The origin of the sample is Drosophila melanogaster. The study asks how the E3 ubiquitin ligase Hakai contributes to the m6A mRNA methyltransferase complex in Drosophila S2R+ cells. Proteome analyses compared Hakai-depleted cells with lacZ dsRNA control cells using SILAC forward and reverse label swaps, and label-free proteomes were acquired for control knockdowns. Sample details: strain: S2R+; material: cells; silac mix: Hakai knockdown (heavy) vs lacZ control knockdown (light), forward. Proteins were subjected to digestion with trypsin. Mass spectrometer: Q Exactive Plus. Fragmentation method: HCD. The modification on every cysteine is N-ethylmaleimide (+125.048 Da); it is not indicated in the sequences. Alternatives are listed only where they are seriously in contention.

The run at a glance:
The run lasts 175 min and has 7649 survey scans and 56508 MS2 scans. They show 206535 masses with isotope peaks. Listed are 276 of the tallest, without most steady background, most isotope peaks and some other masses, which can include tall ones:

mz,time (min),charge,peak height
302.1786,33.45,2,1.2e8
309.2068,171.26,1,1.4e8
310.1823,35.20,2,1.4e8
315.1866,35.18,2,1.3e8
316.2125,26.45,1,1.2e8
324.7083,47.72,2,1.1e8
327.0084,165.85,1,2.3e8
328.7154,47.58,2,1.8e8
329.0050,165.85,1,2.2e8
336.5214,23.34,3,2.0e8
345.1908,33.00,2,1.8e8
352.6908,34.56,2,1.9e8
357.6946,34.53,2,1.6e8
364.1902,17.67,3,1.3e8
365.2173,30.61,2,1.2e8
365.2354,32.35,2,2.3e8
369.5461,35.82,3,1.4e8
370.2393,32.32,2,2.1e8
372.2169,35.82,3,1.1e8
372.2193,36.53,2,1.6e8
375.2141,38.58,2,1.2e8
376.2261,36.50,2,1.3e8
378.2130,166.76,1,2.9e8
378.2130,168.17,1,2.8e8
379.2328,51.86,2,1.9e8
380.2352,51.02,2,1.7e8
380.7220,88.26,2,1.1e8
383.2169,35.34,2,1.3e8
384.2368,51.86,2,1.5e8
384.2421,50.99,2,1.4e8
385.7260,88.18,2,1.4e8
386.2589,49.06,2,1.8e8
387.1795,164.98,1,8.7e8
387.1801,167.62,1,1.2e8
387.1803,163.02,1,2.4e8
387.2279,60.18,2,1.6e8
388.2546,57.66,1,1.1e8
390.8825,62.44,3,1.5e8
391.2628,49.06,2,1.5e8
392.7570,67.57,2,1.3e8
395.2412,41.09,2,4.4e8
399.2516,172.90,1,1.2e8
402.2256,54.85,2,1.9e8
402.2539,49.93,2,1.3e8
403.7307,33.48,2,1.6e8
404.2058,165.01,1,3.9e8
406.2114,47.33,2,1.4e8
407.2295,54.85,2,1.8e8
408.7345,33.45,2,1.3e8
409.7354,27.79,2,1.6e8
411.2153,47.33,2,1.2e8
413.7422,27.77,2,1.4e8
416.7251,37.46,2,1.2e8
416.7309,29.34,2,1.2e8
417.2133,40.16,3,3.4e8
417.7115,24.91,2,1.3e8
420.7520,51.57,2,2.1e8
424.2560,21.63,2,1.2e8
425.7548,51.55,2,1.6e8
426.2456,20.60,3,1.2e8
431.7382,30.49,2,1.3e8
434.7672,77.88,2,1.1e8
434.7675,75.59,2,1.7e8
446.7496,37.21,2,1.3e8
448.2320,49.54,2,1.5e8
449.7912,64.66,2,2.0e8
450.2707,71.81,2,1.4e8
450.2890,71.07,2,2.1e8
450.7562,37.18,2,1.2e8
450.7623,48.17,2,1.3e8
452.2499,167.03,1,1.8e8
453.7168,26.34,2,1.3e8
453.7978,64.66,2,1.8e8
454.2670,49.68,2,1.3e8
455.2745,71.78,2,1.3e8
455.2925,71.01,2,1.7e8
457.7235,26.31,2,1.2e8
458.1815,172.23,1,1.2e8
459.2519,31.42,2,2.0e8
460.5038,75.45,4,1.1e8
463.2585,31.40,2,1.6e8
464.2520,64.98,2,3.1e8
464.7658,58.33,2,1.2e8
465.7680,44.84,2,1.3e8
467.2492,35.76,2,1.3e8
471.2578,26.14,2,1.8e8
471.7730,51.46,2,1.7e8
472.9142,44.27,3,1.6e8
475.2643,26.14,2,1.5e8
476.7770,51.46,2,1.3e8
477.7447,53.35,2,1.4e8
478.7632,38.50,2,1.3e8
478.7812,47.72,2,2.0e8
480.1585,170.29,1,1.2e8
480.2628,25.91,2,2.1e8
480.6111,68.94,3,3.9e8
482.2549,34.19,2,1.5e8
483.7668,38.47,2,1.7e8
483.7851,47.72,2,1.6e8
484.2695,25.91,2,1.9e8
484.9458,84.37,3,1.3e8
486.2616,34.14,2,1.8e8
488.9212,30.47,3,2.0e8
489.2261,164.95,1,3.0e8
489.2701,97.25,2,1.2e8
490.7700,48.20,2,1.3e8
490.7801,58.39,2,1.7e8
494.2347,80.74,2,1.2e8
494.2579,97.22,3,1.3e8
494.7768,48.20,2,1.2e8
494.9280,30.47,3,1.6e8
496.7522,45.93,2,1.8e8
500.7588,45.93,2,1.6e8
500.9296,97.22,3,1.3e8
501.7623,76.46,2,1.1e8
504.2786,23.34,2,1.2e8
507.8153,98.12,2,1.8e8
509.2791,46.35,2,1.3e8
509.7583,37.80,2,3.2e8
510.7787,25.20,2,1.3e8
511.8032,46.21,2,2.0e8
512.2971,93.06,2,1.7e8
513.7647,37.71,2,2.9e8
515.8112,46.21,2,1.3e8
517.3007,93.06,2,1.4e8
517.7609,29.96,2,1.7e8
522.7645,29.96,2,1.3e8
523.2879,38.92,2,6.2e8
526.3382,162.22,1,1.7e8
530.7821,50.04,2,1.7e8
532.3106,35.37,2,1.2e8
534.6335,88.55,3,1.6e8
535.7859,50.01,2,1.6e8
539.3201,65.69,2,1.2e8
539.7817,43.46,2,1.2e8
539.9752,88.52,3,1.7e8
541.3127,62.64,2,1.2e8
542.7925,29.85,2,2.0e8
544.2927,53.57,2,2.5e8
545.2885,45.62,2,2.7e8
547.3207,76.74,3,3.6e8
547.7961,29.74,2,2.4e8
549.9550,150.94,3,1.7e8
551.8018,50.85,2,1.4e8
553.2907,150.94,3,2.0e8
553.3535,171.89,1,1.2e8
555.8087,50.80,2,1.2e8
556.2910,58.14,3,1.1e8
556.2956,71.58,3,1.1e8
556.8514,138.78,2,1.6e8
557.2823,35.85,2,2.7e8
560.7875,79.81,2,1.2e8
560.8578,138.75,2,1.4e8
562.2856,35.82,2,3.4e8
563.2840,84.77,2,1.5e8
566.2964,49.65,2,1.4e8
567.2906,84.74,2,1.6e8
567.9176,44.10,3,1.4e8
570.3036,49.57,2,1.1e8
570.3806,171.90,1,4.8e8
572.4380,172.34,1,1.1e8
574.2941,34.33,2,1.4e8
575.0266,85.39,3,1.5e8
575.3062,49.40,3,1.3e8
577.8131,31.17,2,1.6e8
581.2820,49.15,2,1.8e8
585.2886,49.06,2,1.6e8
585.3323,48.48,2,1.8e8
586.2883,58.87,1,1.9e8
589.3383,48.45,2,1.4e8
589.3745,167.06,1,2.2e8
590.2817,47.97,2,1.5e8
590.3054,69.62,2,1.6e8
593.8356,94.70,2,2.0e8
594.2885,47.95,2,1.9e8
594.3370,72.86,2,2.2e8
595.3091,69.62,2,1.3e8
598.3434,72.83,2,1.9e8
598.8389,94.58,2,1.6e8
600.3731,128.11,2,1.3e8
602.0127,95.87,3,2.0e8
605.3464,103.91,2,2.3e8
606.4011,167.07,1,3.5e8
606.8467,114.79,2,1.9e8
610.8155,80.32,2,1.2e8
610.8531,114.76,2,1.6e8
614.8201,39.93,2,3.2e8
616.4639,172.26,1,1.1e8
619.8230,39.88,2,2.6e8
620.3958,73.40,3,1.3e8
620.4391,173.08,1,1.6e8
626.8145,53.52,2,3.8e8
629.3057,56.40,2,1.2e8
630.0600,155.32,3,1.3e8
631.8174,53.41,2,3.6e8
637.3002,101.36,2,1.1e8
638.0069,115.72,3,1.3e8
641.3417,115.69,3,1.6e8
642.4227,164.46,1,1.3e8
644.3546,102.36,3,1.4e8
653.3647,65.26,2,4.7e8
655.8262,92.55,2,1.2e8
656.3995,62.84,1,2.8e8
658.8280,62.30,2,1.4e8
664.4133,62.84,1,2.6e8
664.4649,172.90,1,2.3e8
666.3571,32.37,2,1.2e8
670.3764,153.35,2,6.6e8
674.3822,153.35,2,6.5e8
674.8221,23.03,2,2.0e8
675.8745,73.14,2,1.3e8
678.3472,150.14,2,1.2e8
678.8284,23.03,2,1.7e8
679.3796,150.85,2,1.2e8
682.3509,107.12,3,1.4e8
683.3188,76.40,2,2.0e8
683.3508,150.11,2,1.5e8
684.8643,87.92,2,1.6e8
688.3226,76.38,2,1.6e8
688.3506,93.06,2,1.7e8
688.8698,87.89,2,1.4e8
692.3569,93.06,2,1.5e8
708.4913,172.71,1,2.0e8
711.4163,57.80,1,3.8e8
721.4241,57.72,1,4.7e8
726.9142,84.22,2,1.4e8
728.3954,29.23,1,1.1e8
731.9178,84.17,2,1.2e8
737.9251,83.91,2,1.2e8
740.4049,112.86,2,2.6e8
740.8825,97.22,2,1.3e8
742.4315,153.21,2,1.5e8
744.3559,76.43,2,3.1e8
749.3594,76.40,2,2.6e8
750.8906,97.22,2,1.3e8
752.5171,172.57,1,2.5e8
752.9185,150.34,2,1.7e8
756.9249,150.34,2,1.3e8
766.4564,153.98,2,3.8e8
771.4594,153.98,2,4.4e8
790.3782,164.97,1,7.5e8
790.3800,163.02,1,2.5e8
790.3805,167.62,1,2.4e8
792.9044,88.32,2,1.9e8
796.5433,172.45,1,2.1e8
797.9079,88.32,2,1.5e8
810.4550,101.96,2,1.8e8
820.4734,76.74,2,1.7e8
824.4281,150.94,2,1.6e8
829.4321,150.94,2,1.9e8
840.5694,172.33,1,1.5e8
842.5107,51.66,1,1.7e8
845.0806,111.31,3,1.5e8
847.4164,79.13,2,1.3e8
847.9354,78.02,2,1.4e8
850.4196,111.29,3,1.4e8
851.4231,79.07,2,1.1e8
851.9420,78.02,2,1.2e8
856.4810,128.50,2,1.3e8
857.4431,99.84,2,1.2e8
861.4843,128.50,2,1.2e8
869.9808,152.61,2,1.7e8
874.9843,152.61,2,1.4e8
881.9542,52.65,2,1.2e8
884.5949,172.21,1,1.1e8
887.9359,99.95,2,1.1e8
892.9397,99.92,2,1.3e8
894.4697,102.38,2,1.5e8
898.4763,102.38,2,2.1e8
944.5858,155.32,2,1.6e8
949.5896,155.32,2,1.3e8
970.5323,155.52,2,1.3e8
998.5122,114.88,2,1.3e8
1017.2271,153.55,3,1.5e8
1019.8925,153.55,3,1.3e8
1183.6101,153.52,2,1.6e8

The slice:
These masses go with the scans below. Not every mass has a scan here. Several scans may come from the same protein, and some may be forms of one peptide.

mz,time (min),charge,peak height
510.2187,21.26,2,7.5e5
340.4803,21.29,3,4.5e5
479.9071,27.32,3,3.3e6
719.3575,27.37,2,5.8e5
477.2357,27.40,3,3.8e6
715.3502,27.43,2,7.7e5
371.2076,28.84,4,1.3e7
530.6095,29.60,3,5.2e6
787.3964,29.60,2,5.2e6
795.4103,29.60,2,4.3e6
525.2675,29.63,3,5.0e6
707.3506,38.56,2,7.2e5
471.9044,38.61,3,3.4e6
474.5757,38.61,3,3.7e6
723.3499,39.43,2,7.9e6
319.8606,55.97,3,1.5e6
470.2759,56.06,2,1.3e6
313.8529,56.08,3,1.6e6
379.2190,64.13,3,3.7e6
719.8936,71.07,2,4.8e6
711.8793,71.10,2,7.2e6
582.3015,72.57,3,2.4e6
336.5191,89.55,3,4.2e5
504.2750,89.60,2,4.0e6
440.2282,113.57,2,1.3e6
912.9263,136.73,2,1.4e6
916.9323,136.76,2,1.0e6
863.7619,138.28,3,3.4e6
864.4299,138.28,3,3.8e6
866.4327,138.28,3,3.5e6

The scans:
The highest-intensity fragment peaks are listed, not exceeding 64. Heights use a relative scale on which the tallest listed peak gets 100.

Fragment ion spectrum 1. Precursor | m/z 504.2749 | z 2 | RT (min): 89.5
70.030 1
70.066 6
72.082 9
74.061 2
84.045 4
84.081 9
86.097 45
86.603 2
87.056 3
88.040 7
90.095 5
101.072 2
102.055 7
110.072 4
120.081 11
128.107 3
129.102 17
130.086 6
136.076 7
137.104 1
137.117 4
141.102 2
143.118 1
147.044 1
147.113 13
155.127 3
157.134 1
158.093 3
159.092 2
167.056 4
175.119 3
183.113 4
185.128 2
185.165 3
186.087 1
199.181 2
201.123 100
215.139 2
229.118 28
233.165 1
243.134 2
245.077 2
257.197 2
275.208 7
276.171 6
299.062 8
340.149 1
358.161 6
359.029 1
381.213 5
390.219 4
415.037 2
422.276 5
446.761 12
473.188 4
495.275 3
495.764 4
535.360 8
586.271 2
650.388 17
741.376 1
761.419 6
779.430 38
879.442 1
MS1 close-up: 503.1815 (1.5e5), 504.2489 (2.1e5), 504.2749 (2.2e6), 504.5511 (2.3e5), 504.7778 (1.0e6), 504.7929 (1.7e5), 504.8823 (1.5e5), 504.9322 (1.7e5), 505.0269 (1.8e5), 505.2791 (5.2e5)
Fragment matches: 147.113 is y1 +K, 275.208 is y2 +K, 422.276 is y3 +F, 535.360 is y4 +L, 650.388 is y5 +D, 779.430 is y6 +E, 390.219 is y6²⁺, 446.761 is y7²⁺ +L, 229.118 is b2 +DL, 358.161 is b3 +E, 473.188 is b4 +D, 586.271 is b5 +L, 129.102 is y1-H2O, 130.086 is y1-NH3, 257.197 is y2-H2O, 761.419 is y6-H2O, 381.213 is y6-H2O²⁺, 340.149 is b3-H2O, 88.040 is a1, 201.123 is a2, 495.764 is precursor-NH3²⁺, 215.139 is internal-LE-CO, 243.134 is internal-LE, 245.077 is internal-ED, 276.171 is internal-FK, 84.045 is immonium E-H2O, 84.081 is immonium K-NH3, 86.097 is immonium L/I, 102.055 is immonium E, 120.081 is immonium F
Best hit: DLEDLFKK (confidence 0.99)
From: Syndapin, isoform C (Synd, A0A0B4KH28)

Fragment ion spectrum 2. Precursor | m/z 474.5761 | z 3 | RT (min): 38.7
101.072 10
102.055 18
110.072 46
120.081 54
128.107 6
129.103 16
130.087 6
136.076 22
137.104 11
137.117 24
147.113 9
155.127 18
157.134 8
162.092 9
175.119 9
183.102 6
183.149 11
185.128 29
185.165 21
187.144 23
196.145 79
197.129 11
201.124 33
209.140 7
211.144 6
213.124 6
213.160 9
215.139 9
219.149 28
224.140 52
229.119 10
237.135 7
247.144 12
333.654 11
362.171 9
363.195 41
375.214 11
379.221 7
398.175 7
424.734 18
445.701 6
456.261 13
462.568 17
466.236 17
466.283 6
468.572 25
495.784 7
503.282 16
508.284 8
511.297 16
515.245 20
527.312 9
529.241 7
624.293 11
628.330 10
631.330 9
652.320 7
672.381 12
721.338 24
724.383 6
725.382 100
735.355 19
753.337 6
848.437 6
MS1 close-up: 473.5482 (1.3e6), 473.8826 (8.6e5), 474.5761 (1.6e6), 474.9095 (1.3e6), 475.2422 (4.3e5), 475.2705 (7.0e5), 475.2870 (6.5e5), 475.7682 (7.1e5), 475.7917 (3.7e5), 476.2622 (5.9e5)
Fragment matches: nothing assigned
Best hit: no confident match

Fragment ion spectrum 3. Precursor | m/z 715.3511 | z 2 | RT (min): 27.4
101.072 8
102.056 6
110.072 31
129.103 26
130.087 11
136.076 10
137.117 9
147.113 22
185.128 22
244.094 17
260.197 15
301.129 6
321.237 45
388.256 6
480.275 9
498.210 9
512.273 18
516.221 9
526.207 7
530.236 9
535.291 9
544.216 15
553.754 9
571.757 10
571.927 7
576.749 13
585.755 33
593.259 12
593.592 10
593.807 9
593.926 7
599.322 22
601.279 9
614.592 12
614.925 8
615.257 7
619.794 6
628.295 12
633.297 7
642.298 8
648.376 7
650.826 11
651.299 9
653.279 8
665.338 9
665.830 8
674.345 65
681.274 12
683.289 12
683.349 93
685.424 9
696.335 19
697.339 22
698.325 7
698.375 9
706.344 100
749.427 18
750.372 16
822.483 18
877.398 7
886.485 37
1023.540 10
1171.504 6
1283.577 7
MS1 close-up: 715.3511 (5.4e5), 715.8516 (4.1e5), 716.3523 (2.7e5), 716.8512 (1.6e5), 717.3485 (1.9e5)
Fragment matches: 147.113 is y1 +K, 260.197 is y2 +I, 388.256 is y3 +Q, 535.291 is y4 +M[+15.9949], 648.376 is y5 +L, 749.427 is y6 +T, 886.485 is y7 +H, 1023.540 is y8 +H, 512.273 is y8²⁺, 593.807 is y9²⁺ +Y, 650.826 is y10²⁺ +N, 244.094 is b2 +EN, 544.216 is b4 +YH, 681.274 is b5 +H, 585.755 is b9²⁺, 1283.577 is b10 +I, 642.298 is b10²⁺, 129.103 is y1-H2O, 130.087 is y1-NH3, 685.424 is y6-CH4SO, 822.483 is y7-CH4SO, 480.275 is y8-CH4SO²⁺, 526.207 is b4-H2O, 877.398 is b7-H2O, 576.749 is b9-H2O²⁺, 633.297 is b10-H2O²⁺, 102.056 is a1, 516.221 is a4, 653.279 is a5, 683.349 is precursor-CH4SO²⁺, 706.344 is precursor-H2O²⁺, 301.129 is internal-YH, 101.072 is immonium Q, 110.072 is immonium H, 136.076 is immonium Y
Best hit: ENYHHTLM[+15.9949]QIK (confidence 0.99)
From: Syndapin, isoform C (Synd, A0A0B4KH28)

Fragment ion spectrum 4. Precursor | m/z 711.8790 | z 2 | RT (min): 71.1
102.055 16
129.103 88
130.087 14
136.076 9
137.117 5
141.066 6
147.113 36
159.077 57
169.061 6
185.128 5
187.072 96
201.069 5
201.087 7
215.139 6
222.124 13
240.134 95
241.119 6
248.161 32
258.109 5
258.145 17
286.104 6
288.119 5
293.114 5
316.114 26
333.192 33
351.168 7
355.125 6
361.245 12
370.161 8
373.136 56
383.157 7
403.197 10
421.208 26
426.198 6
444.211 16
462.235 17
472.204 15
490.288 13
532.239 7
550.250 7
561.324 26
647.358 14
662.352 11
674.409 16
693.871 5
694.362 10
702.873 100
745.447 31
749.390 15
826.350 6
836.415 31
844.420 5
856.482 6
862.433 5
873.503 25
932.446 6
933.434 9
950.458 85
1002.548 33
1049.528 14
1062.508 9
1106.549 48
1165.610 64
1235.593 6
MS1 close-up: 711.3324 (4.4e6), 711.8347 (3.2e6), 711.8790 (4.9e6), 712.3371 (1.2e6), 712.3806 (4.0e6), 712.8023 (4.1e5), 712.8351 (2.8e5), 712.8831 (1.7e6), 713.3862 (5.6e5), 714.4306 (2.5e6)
Fragment matches: 147.113 is y1 +K, 248.161 is y2 +T, 361.245 is y3 +I, 490.288 is y4 +E, 561.324 is y5 +A, 674.409 is y6 +I, 745.447 is y7 +A, 873.503 is y8 +Q, 1002.548 is y9 +E, 1165.610 is y10 +Y, 647.358 is y11²⁺ +K, 258.145 is b2 +EK, 421.208 is b3 +Y, 550.250 is b4 +E, 862.433 is b7 +QAI, 1062.508 is b9 +AE, 129.103 is y1-H2O, 130.087 is y1-NH3, 856.482 is y8-NH3, 240.134 is b2-H2O, 241.119 is b2-NH3, 403.197 is b3-H2O, 532.239 is b4-H2O, 844.420 is b7-H2O, 102.055 is a1, 702.873 is precursor-H2O²⁺, 185.128 is internal-AI, 201.087 is internal-AE, 215.139 is internal-IT, 258.109 is internal-EQ, 293.114 is internal-YE, 136.076 is immonium Y
Best hit: EKYEQAIAEITK (confidence 0.99)
From: Syndapin, isoform C (Synd, A0A0B4KH28)
Probable co-eluting peptide: DAEGVNSSSIEWK [z=2] - 187.072 is b2, 316.114 is b3, 333.192 is y2, 373.136 is b4, 462.235 is y3, 472.204 is b5, 662.352 is y5, 836.415 is y7, 950.458 is y8, 1049.528 is y9, 1106.549 is y10, 1235.593 is y11

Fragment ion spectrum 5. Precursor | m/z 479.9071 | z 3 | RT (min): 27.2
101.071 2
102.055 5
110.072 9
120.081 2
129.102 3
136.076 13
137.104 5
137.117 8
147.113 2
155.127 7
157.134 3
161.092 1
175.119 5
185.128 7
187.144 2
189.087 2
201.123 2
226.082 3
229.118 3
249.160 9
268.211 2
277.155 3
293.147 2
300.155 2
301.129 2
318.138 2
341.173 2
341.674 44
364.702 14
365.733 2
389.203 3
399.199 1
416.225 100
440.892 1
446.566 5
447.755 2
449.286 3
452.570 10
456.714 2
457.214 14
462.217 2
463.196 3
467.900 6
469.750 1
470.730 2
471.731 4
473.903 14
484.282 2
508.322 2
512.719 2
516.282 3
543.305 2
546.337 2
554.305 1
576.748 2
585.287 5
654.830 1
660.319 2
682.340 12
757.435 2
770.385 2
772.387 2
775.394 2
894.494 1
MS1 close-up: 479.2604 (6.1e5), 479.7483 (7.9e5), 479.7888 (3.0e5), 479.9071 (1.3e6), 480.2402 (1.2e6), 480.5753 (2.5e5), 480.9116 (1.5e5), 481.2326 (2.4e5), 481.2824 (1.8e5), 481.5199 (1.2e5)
Relative to scan 3, the neutral mass is about 8.01 Da heavier. Moved by the same mass: scan 3's y1 to 155.127, y2 to 268.211, y4 to 543.305, y6 to 757.435, y7 to 894.494.
Fragment matches: 155.127 is y1 +K[+8.0142], 268.211 is y2 +I, 543.305 is y4 +M[+15.9949]Q, 757.435 is y6 +TL, 894.494 is y7 +H, 447.755 is y7²⁺, 516.282 is y8²⁺ +H, 654.830 is y10²⁺ +NY, 137.117 is y1-H2O, 484.282 is y8-CH4SO²⁺, 226.082 is b2-H2O, 512.719 is b8-H2O²⁺, 576.748 is b9-H2O²⁺, 102.055 is a1, 473.903 is precursor-H2O³⁺, 101.071 is immonium Q, 110.072 is immonium H, 136.076 is immonium Y
Best hit: ENYHHTLM[+15.9949]QIK[+8.0142] (confidence 0.90)
From: Syndapin, isoform C (Synd, A0A0B4KH28)

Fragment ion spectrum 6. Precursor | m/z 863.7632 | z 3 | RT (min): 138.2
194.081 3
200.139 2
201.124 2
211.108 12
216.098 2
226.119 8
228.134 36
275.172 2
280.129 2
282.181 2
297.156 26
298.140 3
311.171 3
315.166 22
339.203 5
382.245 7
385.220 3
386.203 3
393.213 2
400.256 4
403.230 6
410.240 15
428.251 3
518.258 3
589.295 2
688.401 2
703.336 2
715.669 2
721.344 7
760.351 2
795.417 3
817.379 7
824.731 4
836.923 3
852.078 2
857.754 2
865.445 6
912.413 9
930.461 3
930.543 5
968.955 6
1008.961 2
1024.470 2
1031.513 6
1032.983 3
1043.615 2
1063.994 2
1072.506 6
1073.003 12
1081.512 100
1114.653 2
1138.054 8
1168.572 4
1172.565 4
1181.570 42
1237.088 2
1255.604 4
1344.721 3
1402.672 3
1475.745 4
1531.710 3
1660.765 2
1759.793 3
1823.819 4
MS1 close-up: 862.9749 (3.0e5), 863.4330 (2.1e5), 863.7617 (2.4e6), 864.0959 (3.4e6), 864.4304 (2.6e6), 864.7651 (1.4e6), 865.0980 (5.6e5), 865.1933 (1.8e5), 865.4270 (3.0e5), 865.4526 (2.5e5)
Fragment matches: 275.172 is y2 +QK, 403.230 is y3 +Q, 518.258 is y4 +D, 589.295 is y5 +A, 703.336 is y6 +N, 817.379 is y7 +N, 930.461 is y8 +I, 1031.513 is y9 +T, 1168.572 is y10 +H, 1255.604 is y11 +S, 1402.672 is y12 +F, 1531.710 is y13 +E, 1660.765 is y14 +E, 1823.819 is y15 +Y, 912.413 is y15²⁺, 968.955 is y16²⁺ +I, 1032.983 is y17²⁺ +Q, 1081.512 is y18²⁺ +P, 1138.054 is y19²⁺ +L, 1181.570 is y20²⁺ +S, 228.134 is b2 +VQ, 315.166 is b3 +S, 428.251 is b4 +L, 385.220 is y3-H2O, 386.203 is y3-NH3, 1024.470 is y17-NH3²⁺, 1072.506 is y18-H2O²⁺, 1073.003 is y18-NH3²⁺, 1172.565 is y20-H2O²⁺, 1237.088 is y21-NH3²⁺, 211.108 is b2-NH3, 297.156 is b3-H2O, 298.140 is b3-NH3, 410.240 is b4-H2O, 200.139 is a2, 400.256 is a4, 857.754 is precursor-H2O³⁺, 201.124 is internal-SL, 216.098 is internal-QS, 226.119 is internal-PQ, 339.203 is internal-LPQ, 760.351 is internal-PQIYEE
Best hit: VQSLPQIYEEFSHTINNADQQK (confidence 0.99)
From: Syndapin, isoform C (Synd, A0A0B4KH28)

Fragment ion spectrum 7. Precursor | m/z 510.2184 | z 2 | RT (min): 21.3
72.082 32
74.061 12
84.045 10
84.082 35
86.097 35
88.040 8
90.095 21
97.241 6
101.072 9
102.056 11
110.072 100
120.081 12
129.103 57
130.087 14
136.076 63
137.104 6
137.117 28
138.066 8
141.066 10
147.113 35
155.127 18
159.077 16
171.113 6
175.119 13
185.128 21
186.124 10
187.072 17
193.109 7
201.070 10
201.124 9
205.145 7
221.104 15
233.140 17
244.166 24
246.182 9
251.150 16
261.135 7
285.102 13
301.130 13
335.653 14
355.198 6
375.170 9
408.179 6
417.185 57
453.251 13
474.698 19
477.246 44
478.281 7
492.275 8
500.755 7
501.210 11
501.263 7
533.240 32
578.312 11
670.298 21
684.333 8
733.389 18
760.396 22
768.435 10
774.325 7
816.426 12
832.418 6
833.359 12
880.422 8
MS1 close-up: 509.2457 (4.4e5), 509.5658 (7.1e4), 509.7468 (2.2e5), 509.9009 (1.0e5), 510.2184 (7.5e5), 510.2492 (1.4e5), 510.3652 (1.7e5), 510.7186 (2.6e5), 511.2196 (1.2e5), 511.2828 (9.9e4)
Fragment matches: 147.113 is y1 +K, 375.170 is y2 +C, 533.240 is y4 +SA, 670.298 is y5 +H, 335.653 is y5²⁺, 833.359 is y6 +Y, 417.185 is y6²⁺, 474.698 is y7²⁺ +D, 187.072 is b2 +AD, 129.103 is y1-H2O, 130.087 is y1-NH3, 408.179 is y6-H2O²⁺, 159.077 is a2, 501.210 is precursor-H2O²⁺, 84.082 is immonium K-NH3, 88.040 is immonium D, 110.072 is immonium H, 136.076 is immonium Y
Best hit: ADYHSACK (confidence 0.99)
From: Syndapin, isoform C (Synd, A0A0B4KH28)

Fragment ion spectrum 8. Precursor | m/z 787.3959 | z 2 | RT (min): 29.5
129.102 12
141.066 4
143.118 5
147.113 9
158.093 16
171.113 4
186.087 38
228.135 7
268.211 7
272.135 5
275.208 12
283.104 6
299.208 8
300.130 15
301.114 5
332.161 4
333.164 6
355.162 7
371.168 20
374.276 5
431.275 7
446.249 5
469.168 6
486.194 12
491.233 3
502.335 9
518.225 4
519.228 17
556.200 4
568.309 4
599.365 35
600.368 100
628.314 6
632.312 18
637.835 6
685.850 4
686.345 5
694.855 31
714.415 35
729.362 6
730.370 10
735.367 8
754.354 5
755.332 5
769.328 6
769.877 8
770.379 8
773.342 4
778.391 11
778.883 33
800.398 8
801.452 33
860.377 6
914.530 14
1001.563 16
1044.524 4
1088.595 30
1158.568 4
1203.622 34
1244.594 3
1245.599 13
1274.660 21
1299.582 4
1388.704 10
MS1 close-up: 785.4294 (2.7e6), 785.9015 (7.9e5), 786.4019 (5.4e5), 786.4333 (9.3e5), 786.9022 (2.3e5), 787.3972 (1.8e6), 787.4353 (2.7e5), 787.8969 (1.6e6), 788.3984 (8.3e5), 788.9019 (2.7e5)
Fragment matches: 147.113 is y1 +K, 275.208 is y2 +K, 374.276 is y3 +V, 502.335 is y4 +Q, 714.415 is y6 +PD, 801.452 is y7 +S, 914.530 is y8 +L, 1001.563 is y9 +S, 1088.595 is y10 +S, 1203.622 is y11 +D, 1274.660 is y12 +A, 637.835 is y12²⁺, 1388.704 is y13 +N, 694.855 is y13²⁺, 730.370 is y14²⁺ +A, 186.087 is b2 +NA, 300.130 is b3 +N, 371.168 is b4 +A, 486.194 is b5 +D, 773.342 is b8 +SSL, 860.377 is b9 +S, 1299.582 is b13, 129.102 is y1-H2O, 685.850 is y13-H2O²⁺, 686.345 is y13-NH3²⁺, 283.104 is b3-NH3, 469.168 is b5-NH3, 556.200 is b6-NH3, 755.332 is b8-H2O, 158.093 is a2, 272.135 is a3, 778.391 is precursor-H2O²⁺, 778.883 is precursor-NH3²⁺, 228.135 is internal-QV, 301.114 is internal-NAD, 568.309 is internal-PDQVK
Best hit: NANADSSLSPDQVKK (confidence 0.99)
From: Syndapin, isoform C (Synd, A0A0B4KH28)

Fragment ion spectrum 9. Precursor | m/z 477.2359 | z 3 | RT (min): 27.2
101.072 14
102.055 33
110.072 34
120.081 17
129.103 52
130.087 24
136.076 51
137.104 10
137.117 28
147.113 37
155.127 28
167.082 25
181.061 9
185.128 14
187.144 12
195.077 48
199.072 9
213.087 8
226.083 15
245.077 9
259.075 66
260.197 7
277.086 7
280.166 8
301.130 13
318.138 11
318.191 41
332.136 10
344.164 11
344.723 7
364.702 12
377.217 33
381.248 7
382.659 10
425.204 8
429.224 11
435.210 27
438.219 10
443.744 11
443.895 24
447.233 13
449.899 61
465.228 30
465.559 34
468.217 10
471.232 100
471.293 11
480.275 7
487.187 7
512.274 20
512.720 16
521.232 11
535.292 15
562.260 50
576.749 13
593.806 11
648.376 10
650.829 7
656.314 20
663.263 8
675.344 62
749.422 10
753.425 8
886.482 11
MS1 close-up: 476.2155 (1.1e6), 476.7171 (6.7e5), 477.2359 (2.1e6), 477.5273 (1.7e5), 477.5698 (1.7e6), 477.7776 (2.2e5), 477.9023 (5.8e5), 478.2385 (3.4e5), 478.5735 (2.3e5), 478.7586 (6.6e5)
The same neutral mass as scan 3, in a different charge state and at about the same time. The peaks in common include that scan's y2, y4, y5, y6, y7, y8²⁺, y9²⁺ and y10²⁺.
Fragment matches: 147.113 is y1 +K, 260.197 is y2 +I, 535.292 is y4 +M[+15.9949]Q, 648.376 is y5 +L, 749.422 is y6 +T, 886.482 is y7 +H, 443.744 is y7²⁺, 512.274 is y8²⁺ +H, 593.806 is y9²⁺ +Y, 650.829 is y10²⁺ +N, 129.103 is y1-H2O, 130.087 is y1-NH3, 471.293 is y4-CH4SO, 480.275 is y8-CH4SO²⁺, 226.083 is b2-H2O, 663.263 is b5-H2O, 332.136 is b5-H2O²⁺, 382.659 is b6-H2O²⁺, 512.720 is b8-H2O²⁺, 576.749 is b9-H2O²⁺, 102.055 is a1, 471.232 is precursor-H2O³⁺, 101.072 is immonium Q, 110.072 is immonium H, 136.076 is immonium Y
Best hit: ENYHHTLM[+15.9949]QIK (confidence 0.99)
From: Syndapin, isoform C (Synd, A0A0B4KH28)

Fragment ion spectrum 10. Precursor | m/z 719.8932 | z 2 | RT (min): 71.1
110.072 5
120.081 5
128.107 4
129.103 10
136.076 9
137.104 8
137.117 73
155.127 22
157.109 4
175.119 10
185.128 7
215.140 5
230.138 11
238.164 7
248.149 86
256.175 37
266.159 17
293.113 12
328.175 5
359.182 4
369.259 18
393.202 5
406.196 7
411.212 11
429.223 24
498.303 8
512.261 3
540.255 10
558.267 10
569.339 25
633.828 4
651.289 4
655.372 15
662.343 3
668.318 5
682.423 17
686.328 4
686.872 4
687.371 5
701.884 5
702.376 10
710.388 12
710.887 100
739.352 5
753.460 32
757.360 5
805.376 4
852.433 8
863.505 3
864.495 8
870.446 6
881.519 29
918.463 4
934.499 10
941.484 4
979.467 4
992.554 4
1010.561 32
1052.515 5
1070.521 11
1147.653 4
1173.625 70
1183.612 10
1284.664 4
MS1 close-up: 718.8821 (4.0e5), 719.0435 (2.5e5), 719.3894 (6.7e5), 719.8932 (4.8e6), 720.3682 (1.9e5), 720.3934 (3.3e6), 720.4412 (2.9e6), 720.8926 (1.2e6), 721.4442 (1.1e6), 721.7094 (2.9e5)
Fragment matches: 155.127 is y1 +K[+8.0142], 256.175 is y2 +T, 369.259 is y3 +I, 498.303 is y4 +E, 569.339 is y5 +A, 682.423 is y6 +I, 753.460 is y7 +A, 881.519 is y8 +Q, 1010.561 is y9 +E, 1173.625 is y10 +Y, 655.372 is y11²⁺ +K[+8.0142], 266.159 is b2 +EK[+8.0142], 429.223 is b3 +Y, 558.267 is b4 +E, 686.328 is b5 +Q, 757.360 is b6 +A, 870.446 is b7 +I, 941.484 is b8 +A, 1070.521 is b9 +E, 1183.612 is b10 +I, 1284.664 is b11 +T, 137.117 is y1-H2O, 863.505 is y8-H2O, 864.495 is y8-NH3, 992.554 is y9-H2O, 248.149 is b2-H2O, 411.212 is b3-H2O, 540.255 is b4-H2O, 668.318 is b5-H2O, 739.352 is b6-H2O, 852.433 is b7-H2O, 1052.515 is b9-H2O, 633.828 is b11-H2O²⁺, 238.164 is a2, 710.887 is precursor-H2O²⁺, 185.128 is internal-AI, 215.140 is internal-IT, 293.113 is internal-YE, 136.076 is immonium Y
Best hit: EK[+8.0142]YEQAIAEITK[+8.0142] (confidence 0.99)
From: Syndapin, isoform C (Synd, A0A0B4KH28)

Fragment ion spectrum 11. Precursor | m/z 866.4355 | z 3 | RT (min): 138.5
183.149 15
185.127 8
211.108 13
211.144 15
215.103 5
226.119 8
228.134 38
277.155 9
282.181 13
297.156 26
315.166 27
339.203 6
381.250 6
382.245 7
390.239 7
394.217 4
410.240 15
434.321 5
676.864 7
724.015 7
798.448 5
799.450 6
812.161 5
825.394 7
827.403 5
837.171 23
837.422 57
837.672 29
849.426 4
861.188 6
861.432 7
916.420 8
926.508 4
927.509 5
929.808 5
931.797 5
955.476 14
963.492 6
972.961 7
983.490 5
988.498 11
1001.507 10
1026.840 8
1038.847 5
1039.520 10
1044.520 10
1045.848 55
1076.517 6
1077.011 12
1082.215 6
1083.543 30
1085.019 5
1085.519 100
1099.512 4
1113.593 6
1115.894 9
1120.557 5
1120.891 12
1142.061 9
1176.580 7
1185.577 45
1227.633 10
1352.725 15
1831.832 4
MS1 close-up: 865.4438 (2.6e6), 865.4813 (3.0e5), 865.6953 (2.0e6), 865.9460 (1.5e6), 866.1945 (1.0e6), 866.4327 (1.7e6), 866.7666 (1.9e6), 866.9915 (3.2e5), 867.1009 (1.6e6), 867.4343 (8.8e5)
Relative to scan 6, the neutral mass is about 8.02 Da heavier. Recurring here: scan 6's b2 and b3. Moved by the same mass, divided by the ion's charge: scan 6's y7 to 825.394, y9 to 1039.520, y10 to 1176.580, y15 to 1831.832, y15²⁺ to 916.420.
Fragment matches: 825.394 is y7, 1039.520 is y9 +TI, 1176.580 is y10 +H, 1831.832 is y15, 916.420 is y15²⁺, 972.961 is y16²⁺ +I, 1085.519 is y18²⁺ +PQ, 1142.061 is y19²⁺ +L, 1185.577 is y20²⁺ +S, 228.134 is b2 +VQ, 315.166 is b3 +S, 394.217 is y3-NH3, 1076.517 is y18-H2O²⁺, 1077.011 is y18-NH3²⁺, 211.108 is b2-NH3, 297.156 is b3-H2O, 410.240 is b4-H2O, 1085.019 is b19-H2O²⁺, 183.149 is internal-LP-CO, 211.144 is internal-LP, 226.119 is internal-PQ, 277.155 is internal-IY, 339.203 is internal-LPQ
Best hit: VQSLPQIYEEFSHTINNADQQK[+8.0142] (confidence 0.90)
From: Syndapin, isoform C (Synd, A0A0B4KH28)

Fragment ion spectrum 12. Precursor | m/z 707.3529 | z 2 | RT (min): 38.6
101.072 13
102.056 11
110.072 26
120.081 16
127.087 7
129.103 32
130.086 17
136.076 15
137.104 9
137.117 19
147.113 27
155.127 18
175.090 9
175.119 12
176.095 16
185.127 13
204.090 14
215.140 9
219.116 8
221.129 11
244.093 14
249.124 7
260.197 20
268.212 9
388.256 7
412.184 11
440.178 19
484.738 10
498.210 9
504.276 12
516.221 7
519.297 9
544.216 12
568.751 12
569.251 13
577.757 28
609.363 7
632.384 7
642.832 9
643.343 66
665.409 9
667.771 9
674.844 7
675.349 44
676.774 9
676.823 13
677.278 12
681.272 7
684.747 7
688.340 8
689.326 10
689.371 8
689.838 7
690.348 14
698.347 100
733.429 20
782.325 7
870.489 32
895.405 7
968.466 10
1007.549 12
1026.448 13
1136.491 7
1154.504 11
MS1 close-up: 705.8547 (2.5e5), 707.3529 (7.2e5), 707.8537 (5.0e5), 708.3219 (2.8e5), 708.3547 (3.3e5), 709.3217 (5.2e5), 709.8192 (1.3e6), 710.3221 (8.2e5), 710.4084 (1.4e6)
Compared with scan 9, this peptide measures about 15.99 Da lighter. The peaks in common include that scan's y1 and y2. Shifted by that mass, divided by the ion's charge: that scan's y4 to 519.297, y5 to 632.384, y6 to 733.429, y7 to 870.489, y8²⁺ to 504.276.
Fragment matches: 147.113 is y1 +K, 260.197 is y2 +I, 388.256 is y3 +Q, 519.297 is y4 +M, 632.384 is y5 +L, 733.429 is y6 +T, 870.489 is y7 +H, 1007.549 is y8 +H, 504.276 is y8²⁺, 642.832 is y10²⁺ +NY, 244.093 is b2 +EN, 544.216 is b4 +YH, 681.272 is b5 +H, 782.325 is b6 +T, 895.405 is b7 +L, 1026.448 is b8 +M, 1154.504 is b9 +Q, 577.757 is b9²⁺, 129.103 is y1-H2O, 130.086 is y1-NH3, 1136.491 is b9-H2O, 568.751 is b9-H2O²⁺, 102.056 is a1, 516.221 is a4, 698.347 is precursor-H2O²⁺, 215.140 is internal-TL, 101.072 is immonium Q, 110.072 is immonium H, 136.076 is immonium Y, 569.251 is b9-H2O²⁺+i
Best hit: ENYHHTLMQIK (confidence 0.99)
From: Syndapin, isoform C (Synd, A0A0B4KH28)

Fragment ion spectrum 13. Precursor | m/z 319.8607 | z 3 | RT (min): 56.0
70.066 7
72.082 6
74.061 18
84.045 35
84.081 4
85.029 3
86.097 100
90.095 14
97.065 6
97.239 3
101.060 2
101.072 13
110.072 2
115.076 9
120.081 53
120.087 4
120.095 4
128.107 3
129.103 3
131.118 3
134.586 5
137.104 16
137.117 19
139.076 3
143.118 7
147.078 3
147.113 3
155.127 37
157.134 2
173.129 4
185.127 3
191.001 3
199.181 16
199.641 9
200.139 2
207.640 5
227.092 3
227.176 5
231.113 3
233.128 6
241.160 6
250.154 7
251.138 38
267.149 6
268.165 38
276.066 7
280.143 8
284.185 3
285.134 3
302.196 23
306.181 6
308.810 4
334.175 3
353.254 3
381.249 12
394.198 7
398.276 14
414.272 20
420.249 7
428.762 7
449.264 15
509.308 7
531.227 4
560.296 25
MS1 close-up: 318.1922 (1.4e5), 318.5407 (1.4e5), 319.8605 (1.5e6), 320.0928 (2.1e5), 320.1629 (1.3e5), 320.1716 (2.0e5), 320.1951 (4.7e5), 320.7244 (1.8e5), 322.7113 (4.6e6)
Fragment matches: 155.127 is y1 +K[+8.0142], 302.196 is y2 +F, 449.264 is y3 +F, 428.762 is y6²⁺ +R[+10.0083]LQ, 268.165 is b2 +TR[+10.0083], 134.586 is b2²⁺, 381.249 is b3 +L, 509.308 is b4 +Q, 137.117 is y1-H2O, 284.185 is y2-H2O, 560.296 is y4-NH3, 420.249 is y6-NH3²⁺, 250.154 is b2-H2O, 251.138 is b2-NH3, 74.061 is a1, 353.254 is a3, 84.045 is immonium Q-NH3, 86.097 is immonium L/I, 101.072 is immonium Q, 120.081 is immonium F
Best hit: TR[+10.0083]LQFFK[+8.0142] (confidence 0.99)
From: Syndapin, isoform C (Synd, A0A0B4KH28)

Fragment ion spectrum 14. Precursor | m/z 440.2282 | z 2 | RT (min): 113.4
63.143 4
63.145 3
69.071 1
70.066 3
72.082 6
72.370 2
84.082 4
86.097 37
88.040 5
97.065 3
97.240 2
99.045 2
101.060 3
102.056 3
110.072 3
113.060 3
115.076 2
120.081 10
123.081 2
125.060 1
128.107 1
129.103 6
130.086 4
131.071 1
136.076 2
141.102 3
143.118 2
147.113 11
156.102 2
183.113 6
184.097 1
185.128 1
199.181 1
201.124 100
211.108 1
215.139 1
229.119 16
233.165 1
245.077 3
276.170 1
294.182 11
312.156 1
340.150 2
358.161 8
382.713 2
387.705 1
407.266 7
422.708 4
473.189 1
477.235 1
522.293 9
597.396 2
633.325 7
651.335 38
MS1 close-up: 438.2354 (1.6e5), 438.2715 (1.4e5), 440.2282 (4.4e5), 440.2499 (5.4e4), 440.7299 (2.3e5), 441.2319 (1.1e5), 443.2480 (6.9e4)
Compared with scan 1, the neutral mass is about 128.09 Da lighter. The peaks in common include that scan's b2, b3, b4 and y1. Moved by the same mass, divided by the ion's charge: scan 1's y3 to 294.182 (y2 here), y4 to 407.266 (y3 here), y5 to 522.293 (y4 here), y6 to 651.335 (y5 here), y7²⁺ to 382.713 (y6²⁺ here).
Fragment matches: 147.113 is y1 +K, 294.182 is y2 +F, 407.266 is y3 +L, 522.293 is y4 +D, 651.335 is y5 +E, 382.713 is y6²⁺ +L, 229.119 is b2 +DL, 358.161 is b3 +E, 473.189 is b4 +D, 129.103 is y1-H2O, 130.086 is y1-NH3, 276.170 is y2-H2O, 633.325 is y5-H2O, 211.108 is b2-H2O, 340.150 is b3-H2O, 88.040 is a1, 201.124 is a2, 245.077 is internal-ED, 84.082 is immonium K-NH3, 86.097 is immonium L/I, 102.056 is immonium E, 120.081 is immonium F
Best hit: DLEDLFK (confidence 0.99)
From: Syndapin, isoform C (Synd, A0A0B4KH28)

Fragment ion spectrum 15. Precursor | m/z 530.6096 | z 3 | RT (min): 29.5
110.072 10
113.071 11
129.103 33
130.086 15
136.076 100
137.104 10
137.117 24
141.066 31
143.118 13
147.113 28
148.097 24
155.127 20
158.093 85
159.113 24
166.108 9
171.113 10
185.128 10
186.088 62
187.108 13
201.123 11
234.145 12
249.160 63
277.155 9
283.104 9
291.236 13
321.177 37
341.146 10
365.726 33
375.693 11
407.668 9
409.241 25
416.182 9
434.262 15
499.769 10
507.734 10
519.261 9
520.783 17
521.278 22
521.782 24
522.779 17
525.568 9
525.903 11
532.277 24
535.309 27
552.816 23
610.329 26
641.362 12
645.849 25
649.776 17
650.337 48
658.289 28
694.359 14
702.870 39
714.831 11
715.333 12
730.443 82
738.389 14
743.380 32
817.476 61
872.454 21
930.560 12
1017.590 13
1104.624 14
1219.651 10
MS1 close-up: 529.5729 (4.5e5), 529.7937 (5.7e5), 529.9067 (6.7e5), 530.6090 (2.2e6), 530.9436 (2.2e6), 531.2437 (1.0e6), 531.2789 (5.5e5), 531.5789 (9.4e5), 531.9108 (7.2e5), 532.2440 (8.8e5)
Compared with scan 8, this peptide measures about 16.03 Da heavier. Shared peaks include scan 8's b2. Shifted by that mass: that scan's y2 to 291.236, y6 to 730.443, y7 to 817.476, y8 to 930.560, y9 to 1017.590.
Fragment matches: 155.127 is y1 +K[+8.0142], 291.236 is y2 +K[+8.0142], 730.443 is y6, 365.726 is y6²⁺, 817.476 is y7 +S, 409.241 is y7²⁺, 930.560 is y8 +L, 1017.590 is y9 +S, 1104.624 is y10 +S, 552.816 is y10²⁺, 1219.651 is y11 +D, 610.329 is y11²⁺, 645.849 is y12²⁺ +A, 702.870 is y13²⁺ +N, 738.389 is y14²⁺ +A, 186.088 is b2 +NA, 137.117 is y1-H2O, 694.359 is y13-NH3²⁺, 283.104 is b3-NH3, 158.093 is a2, 341.146 is internal-PDQ
Best hit: NANADSSLSPDQVK[+8.0142]K[+8.0142] (confidence 0.99)
From: Syndapin, isoform C (Synd, A0A0B4KH28)

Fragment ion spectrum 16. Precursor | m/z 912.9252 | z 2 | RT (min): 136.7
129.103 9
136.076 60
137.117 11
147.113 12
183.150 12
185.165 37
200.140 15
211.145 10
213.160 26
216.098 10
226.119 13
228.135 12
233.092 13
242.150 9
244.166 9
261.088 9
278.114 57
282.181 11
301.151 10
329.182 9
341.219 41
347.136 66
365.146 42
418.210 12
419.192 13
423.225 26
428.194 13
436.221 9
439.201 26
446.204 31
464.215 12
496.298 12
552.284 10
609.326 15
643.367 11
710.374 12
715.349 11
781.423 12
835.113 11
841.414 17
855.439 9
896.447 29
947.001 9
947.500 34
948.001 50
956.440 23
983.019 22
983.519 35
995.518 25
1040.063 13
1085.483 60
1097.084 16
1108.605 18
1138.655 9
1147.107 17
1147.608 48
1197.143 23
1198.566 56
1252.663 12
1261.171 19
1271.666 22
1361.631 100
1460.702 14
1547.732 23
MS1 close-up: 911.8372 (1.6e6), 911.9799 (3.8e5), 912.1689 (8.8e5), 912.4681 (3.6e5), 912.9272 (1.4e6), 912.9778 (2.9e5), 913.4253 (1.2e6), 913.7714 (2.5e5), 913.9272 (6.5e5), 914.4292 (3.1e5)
Fragment matches: 147.113 is y1 +K, 423.225 is y3 +FE, 609.326 is y5 +SV, 710.374 is y6 +T, 841.414 is y7 +M, 956.440 is y8 +D, 1085.483 is y9 +E, 1198.566 is y10 +I, 1361.631 is y11 +Y, 1460.702 is y12 +V, 1547.732 is y13 +S, 278.114 is b2 +YN, 365.146 is b3 +S, 464.215 is b4 +V, 129.103 is y1-H2O, 261.088 is b2-NH3, 347.136 is b3-H2O, 446.204 is b4-H2O, 436.221 is a4, 301.151 is internal-NSV, 136.076 is immonium Y
Best hit: YNSVYIEDMTSVFEK (confidence 0.99)
From: Syndapin, isoform C (Synd, A0A0B4KH28)

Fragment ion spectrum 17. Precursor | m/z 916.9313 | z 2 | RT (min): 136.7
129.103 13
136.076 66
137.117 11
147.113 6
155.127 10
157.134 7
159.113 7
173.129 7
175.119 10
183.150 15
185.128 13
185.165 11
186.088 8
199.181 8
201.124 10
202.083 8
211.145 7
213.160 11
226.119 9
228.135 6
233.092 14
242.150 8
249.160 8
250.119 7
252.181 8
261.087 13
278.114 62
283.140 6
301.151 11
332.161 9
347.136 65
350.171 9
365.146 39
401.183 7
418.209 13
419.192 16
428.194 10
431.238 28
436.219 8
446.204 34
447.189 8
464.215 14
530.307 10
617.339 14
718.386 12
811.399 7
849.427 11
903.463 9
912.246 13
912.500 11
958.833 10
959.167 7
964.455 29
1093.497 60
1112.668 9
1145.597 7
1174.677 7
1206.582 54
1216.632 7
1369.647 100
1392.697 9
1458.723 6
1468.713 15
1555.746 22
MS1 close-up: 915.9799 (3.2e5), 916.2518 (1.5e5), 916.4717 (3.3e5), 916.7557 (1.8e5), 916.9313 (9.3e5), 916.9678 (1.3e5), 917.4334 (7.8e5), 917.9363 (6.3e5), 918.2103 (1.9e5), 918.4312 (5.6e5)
Relative to scan 16, this peptide measures about 8.01 Da heavier. Shared peaks include scan 16's b2, b3 and b4. Shifted by that mass: that scan's y1 to 155.127, y3 to 431.238, y5 to 617.339, y6 to 718.386, y7 to 849.427.
Fragment matches: 155.127 is y1 +K[+8.0142], 431.238 is y3 +FE, 530.307 is y4 +V, 617.339 is y5 +S, 718.386 is y6 +T, 849.427 is y7 +M, 964.455 is y8 +D, 1093.497 is y9 +E, 1206.582 is y10 +I, 1369.647 is y11 +Y, 1468.713 is y12 +V, 1555.746 is y13 +S, 278.114 is b2 +YN, 365.146 is b3 +S, 464.215 is b4 +V, 137.117 is y1-H2O, 261.087 is b2-NH3, 347.136 is b3-H2O, 446.204 is b4-H2O, 447.189 is b4-NH3, 250.119 is a2, 436.219 is a4, 202.083 is internal-NS, 283.140 is internal-NSV-H2O, 301.151 is internal-NSV, 332.161 is internal-SVY-H2O, 350.171 is internal-SVY, 136.076 is immonium Y
Best hit: YNSVYIEDMTSVFEK[+8.0142] (confidence 0.99)
From: Syndapin, isoform C (Synd, A0A0B4KH28)

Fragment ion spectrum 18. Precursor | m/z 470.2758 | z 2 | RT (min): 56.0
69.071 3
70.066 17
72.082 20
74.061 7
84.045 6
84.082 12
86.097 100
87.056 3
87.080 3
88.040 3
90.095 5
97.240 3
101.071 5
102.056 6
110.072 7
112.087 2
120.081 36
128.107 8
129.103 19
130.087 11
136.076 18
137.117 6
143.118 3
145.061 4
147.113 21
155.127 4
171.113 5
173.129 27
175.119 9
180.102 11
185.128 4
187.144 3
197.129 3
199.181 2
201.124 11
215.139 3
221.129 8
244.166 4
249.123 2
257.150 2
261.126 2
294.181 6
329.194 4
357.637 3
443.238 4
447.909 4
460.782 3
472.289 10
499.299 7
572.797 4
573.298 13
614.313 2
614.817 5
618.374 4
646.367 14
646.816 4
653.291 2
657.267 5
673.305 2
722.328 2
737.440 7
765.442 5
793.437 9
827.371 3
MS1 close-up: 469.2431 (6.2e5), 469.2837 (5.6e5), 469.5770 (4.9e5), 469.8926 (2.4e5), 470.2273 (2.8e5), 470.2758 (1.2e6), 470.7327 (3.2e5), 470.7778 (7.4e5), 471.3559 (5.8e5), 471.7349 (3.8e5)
Fragment matches: 147.113 is y1 +K, 294.181 is y2 +F, 499.299 is b4, 646.367 is b5 +F, 793.437 is b6 +F, 129.103 is y1-H2O, 130.087 is y1-NH3, 74.061 is a1, 618.374 is a5, 765.442 is a6, 84.045 is immonium Q-NH3, 84.082 is immonium K-NH3, 86.097 is immonium L/I, 101.071 is immonium Q, 112.087 is immonium R-NH3, 120.081 is immonium F
Best hit: TRLQFFK (confidence 0.65)
From: Syndapin, isoform C (Synd, A0A0B4KH28), if the peptide is right

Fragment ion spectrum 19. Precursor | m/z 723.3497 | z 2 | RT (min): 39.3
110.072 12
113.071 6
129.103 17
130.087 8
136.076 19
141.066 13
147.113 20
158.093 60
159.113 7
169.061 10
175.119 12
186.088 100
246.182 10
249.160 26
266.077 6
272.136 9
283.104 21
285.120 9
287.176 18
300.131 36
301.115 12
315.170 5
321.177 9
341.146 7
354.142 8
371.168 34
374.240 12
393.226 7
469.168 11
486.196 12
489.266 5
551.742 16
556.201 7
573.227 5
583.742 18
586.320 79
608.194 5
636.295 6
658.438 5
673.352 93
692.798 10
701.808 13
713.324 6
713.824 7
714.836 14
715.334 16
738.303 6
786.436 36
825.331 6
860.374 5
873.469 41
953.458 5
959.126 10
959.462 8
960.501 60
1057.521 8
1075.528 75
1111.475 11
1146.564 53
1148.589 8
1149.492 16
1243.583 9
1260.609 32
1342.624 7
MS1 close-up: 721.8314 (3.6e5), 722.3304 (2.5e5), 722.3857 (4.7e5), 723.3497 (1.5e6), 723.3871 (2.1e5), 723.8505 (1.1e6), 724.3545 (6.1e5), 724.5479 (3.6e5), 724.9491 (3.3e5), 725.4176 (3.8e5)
Against scan 8, the neutral mass is about 128.09 Da lighter. Recurring here: scan 8's b2, b3, b4, b5, b9 and y1. Shifted by that mass: scan 8's y3 to 246.182 (y2 here), y4 to 374.240 (y3 here), y6 to 586.320 (y5 here), y7 to 673.352 (y6 here), y8 to 786.436 (y7 here).
Fragment matches: 147.113 is y1 +K, 246.182 is y2 +V, 374.240 is y3 +Q, 489.266 is y4 +D, 586.320 is y5 +P, 673.352 is y6 +S, 786.436 is y7 +L, 873.469 is y8 +S, 960.501 is y9 +S, 1075.528 is y10 +D, 1146.564 is y11 +A, 1260.609 is y12 +N, 186.088 is b2 +NA, 300.131 is b3 +N, 371.168 is b4 +A, 486.196 is b5 +D, 573.227 is b6 +S, 860.374 is b9 +SLS, 129.103 is y1-H2O, 130.087 is y1-NH3, 1057.521 is y10-H2O, 1243.583 is y12-NH3, 169.061 is b2-NH3, 283.104 is b3-NH3, 354.142 is b4-NH3, 469.168 is b5-NH3, 556.201 is b6-NH3, 158.093 is a2, 272.136 is a3, 714.836 is precursor-NH3²⁺, 301.115 is internal-NAD, 341.146 is internal-PDQ, 715.334 is precursor-NH3²⁺+i
Best hit: NANADSSLSPDQVK (confidence 0.99)
From: Syndapin, isoform C (Synd, A0A0B4KH28)

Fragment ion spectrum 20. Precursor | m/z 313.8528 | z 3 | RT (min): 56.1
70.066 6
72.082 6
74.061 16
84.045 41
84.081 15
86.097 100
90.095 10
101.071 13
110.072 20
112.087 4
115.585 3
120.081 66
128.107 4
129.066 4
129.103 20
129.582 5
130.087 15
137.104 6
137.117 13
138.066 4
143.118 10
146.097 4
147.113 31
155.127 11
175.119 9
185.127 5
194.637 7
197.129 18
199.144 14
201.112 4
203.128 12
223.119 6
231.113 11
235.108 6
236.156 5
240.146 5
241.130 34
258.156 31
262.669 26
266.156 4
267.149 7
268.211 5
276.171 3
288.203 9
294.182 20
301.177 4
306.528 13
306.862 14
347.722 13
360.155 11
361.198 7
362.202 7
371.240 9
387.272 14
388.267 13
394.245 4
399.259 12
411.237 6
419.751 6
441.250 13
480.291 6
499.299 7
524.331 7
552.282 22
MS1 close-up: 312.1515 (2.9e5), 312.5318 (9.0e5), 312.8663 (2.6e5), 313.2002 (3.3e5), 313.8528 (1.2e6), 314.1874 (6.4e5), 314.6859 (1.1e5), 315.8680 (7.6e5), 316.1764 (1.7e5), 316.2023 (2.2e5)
Fragment matches: 147.113 is y1 +K, 74.061 is y1²⁺, 294.182 is y2 +F, 441.250 is y3 +F, 419.751 is y6²⁺ +RLQ, 258.156 is b2 +TR, 129.582 is b2²⁺, 371.240 is b3 +L, 499.299 is b4 +Q, 129.103 is y1-H2O, 130.087 is y1-NH3, 276.171 is y2-H2O, 552.282 is y4-NH3, 411.237 is y6-NH3²⁺, 240.146 is b2-H2O, 241.130 is b2-NH3, 84.045 is immonium Q-NH3, 84.081 is immonium K-NH3, 86.097 is immonium L/I, 101.071 is immonium Q, 112.087 is immonium R-NH3, 120.081 is immonium F
Best hit: TRLQFFK (confidence 0.99)
From: Syndapin, isoform C (Synd, A0A0B4KH28)

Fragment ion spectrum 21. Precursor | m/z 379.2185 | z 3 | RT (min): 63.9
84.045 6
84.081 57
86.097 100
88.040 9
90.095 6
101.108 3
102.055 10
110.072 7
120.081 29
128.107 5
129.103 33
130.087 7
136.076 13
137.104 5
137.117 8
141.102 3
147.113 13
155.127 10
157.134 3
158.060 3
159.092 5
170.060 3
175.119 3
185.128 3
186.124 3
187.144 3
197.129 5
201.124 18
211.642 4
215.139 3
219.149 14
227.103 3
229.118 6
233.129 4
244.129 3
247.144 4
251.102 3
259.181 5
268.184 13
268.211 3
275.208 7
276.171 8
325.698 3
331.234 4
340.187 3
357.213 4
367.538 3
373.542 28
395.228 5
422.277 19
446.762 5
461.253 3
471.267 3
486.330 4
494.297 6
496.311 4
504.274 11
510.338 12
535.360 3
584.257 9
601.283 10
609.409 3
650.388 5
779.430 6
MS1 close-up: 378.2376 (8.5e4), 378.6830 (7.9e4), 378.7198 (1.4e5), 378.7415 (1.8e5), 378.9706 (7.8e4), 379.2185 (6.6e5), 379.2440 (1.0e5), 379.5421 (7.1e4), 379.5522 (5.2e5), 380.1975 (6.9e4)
Compared with scan 1, this peptide measures about 128.10 Da heavier. Recurring here: scan 1's y1, y2, y3, y4, y5, y6 and y7²⁺. Moved by the same mass: scan 1's b2 to 357.213 (b3 here), b4 to 601.283 (b5 here).
Fragment matches: 147.113 is y1 +K, 275.208 is y2 +K, 422.277 is y3 +F, 211.642 is y3²⁺, 535.360 is y4 +L, 268.184 is y4²⁺, 650.388 is y5 +D, 325.698 is y5²⁺, 779.430 is y6 +E, 446.762 is y7²⁺ +L, 504.274 is y8²⁺ +D, 244.129 is b2 +KD, 357.213 is b3 +L, 601.283 is b5 +ED, 129.103 is y1-H2O, 130.087 is y1-NH3, 227.103 is b2-NH3, 340.187 is b3-NH3, 584.257 is b5-NH3, 101.108 is a1, 373.542 is precursor-NH3³⁺, 201.124 is internal-DL-CO, 229.118 is internal-DL, 276.171 is internal-FK, 84.045 is immonium E-H2O, 84.081 is immonium K-NH3, 86.097 is immonium L/I, 88.040 is immonium D, 102.055 is immonium E, 120.081 is immonium F
Best hit: KDLEDLFKK (confidence 0.99)
From: Syndapin, isoform C (Synd, A0A0B4KH28)

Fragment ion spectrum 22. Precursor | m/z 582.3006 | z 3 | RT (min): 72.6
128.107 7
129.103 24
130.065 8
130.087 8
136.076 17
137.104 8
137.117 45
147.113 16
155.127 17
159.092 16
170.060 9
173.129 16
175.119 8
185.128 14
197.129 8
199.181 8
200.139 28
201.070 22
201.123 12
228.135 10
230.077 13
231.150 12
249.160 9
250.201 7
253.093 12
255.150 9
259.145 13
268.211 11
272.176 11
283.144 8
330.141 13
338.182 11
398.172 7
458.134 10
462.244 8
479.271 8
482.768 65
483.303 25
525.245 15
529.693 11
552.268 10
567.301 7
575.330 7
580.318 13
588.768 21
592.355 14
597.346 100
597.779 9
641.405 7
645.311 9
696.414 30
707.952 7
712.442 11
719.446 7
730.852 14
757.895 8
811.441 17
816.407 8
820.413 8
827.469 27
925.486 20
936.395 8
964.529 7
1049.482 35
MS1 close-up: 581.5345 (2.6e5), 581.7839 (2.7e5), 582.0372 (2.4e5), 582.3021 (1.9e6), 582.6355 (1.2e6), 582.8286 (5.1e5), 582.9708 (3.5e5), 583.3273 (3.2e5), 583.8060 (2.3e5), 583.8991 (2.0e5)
Fragment matches: 155.127 is y1 +K[+8.0142], 268.211 is y2 +I, 483.303 is y4 +SQ, 597.346 is y5 +N, 696.414 is y6 +V, 811.441 is y7 +D, 925.486 is y8 +N, 816.407 is y13²⁺, 250.201 is b2 +IK[+8.0142], 479.271 is b4 +DN, 592.355 is b5 +L, 820.413 is b6 +C, 1049.482 is b8 +ND, 525.245 is b8²⁺, 137.117 is y1-H2O, 580.318 is y5-NH3, 462.244 is b4-NH3, 575.330 is b5-NH3, 330.141 is internal-NSQ, 458.134 is internal-CND
Best hit: IK[+8.0142]DNLCNDVNSQIK[+8.0142] (confidence 0.99)
From: Syndapin, isoform C (Synd, A0A0B4KH28)

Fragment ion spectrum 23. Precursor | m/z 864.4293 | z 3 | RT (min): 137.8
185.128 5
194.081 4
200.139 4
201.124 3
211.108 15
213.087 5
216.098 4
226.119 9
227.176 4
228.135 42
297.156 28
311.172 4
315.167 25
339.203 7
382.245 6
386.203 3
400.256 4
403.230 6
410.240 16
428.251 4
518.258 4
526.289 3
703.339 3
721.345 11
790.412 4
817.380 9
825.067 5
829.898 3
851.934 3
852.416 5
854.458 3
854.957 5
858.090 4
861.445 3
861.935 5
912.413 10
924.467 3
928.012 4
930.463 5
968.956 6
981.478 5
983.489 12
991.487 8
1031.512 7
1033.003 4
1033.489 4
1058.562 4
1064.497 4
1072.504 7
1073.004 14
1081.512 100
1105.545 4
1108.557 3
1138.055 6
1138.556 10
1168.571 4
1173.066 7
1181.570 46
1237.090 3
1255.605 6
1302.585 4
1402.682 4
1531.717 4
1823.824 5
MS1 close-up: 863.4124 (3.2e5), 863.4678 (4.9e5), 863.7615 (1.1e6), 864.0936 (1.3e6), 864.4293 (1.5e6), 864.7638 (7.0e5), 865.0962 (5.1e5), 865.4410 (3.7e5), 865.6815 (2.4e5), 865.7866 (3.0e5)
Fragment matches: 403.230 is y3 +QQK, 518.258 is y4 +D, 703.339 is y6 +NA, 817.380 is y7 +N, 930.463 is y8 +I, 1031.512 is y9 +T, 1168.571 is y10 +H, 1255.605 is y11 +S, 1402.682 is y12 +F, 1531.717 is y13 +E, 1823.824 is y15 +YE, 912.413 is y15²⁺, 968.956 is y16²⁺ +I, 1081.512 is y18²⁺ +PQ, 1138.055 is y19²⁺ +L, 1181.570 is y20²⁺ +S, 228.135 is b2 +VQ, 315.167 is b3 +S, 428.251 is b4 +L, 1058.562 is b9, 386.203 is y3-NH3, 1072.504 is y18-H2O²⁺, 1073.004 is y18-NH3²⁺, 1173.066 is y20-NH3²⁺, 1237.090 is y21-NH3²⁺, 211.108 is b2-NH3, 297.156 is b3-H2O, 410.240 is b4-H2O, 200.139 is a2, 400.256 is a4, 858.090 is precursor-NH3³⁺, 201.124 is internal-SL, 216.098 is internal-QS, 226.119 is internal-PQ, 339.203 is internal-LPQ, 1138.556 is y19²⁺+i
Best hit: VQSLPQIYEEFSHTINNADQQK with an M+2 precursor (confidence 0.99)
From: Syndapin, isoform C (Synd, A0A0B4KH28)

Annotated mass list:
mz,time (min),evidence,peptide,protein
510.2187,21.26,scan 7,ADYHSACK,Synd
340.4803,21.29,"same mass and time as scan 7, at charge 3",ADYHSACK,Synd
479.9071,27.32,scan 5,ENYHHTLM[+15.9949]QIK[+8.0142],Synd
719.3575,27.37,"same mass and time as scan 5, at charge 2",ENYHHTLM[+15.9949]QIK[+8.0142],Synd
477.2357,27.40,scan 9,ENYHHTLM[+15.9949]QIK,Synd
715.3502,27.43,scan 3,ENYHHTLM[+15.9949]QIK,Synd
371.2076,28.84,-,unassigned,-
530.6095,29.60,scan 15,NANADSSLSPDQVK[+8.0142]K[+8.0142],Synd
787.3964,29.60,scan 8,NANADSSLSPDQVKK,Synd
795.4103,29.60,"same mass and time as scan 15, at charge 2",NANADSSLSPDQVK[+8.0142]K[+8.0142],Synd
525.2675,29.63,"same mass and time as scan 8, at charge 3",NANADSSLSPDQVKK,Synd
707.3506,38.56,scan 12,ENYHHTLMQIK,Synd
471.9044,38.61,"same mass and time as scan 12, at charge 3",ENYHHTLMQIK,Synd
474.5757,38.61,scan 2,unassigned,-
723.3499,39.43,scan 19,NANADSSLSPDQVK,Synd
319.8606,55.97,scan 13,TR[+10.0083]LQFFK[+8.0142],Synd
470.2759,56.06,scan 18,TRLQFFK (uncertain),"Synd, if the peptide is right"
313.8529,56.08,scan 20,TRLQFFK,Synd
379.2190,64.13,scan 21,KDLEDLFKK,Synd
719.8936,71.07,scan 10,EK[+8.0142]YEQAIAEITK[+8.0142],Synd
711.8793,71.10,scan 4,EKYEQAIAEITK,Synd
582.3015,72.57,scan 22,IK[+8.0142]DNLCNDVNSQIK[+8.0142],Synd
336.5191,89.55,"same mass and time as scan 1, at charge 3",DLEDLFKK,Synd
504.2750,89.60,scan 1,DLEDLFKK,Synd
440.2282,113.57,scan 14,DLEDLFK,Synd
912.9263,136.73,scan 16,YNSVYIEDMTSVFEK,Synd
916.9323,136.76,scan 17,YNSVYIEDMTSVFEK[+8.0142],Synd
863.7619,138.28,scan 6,VQSLPQIYEEFSHTINNADQQK,Synd
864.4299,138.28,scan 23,VQSLPQIYEEFSHTINNADQQK with an M+2 precursor,Synd
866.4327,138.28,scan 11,VQSLPQIYEEFSHTINNADQQK[+8.0142],Synd

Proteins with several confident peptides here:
- Scans 1, 3, 4, 5, 6, 7, 8, 9, 10, 11, 12, 13, 14, 15, 16, 17, 19, 20, 21, 22 and 23: 12 peptides of Syndapin, isoform C (Synd, A0A0B4KH28). These scans cover residues 99-112, 117-127, 130-138, 155-162, 173-187, 204-230, 237-243 and 258-279 of its 495 residues. Scan 18 may belong here too.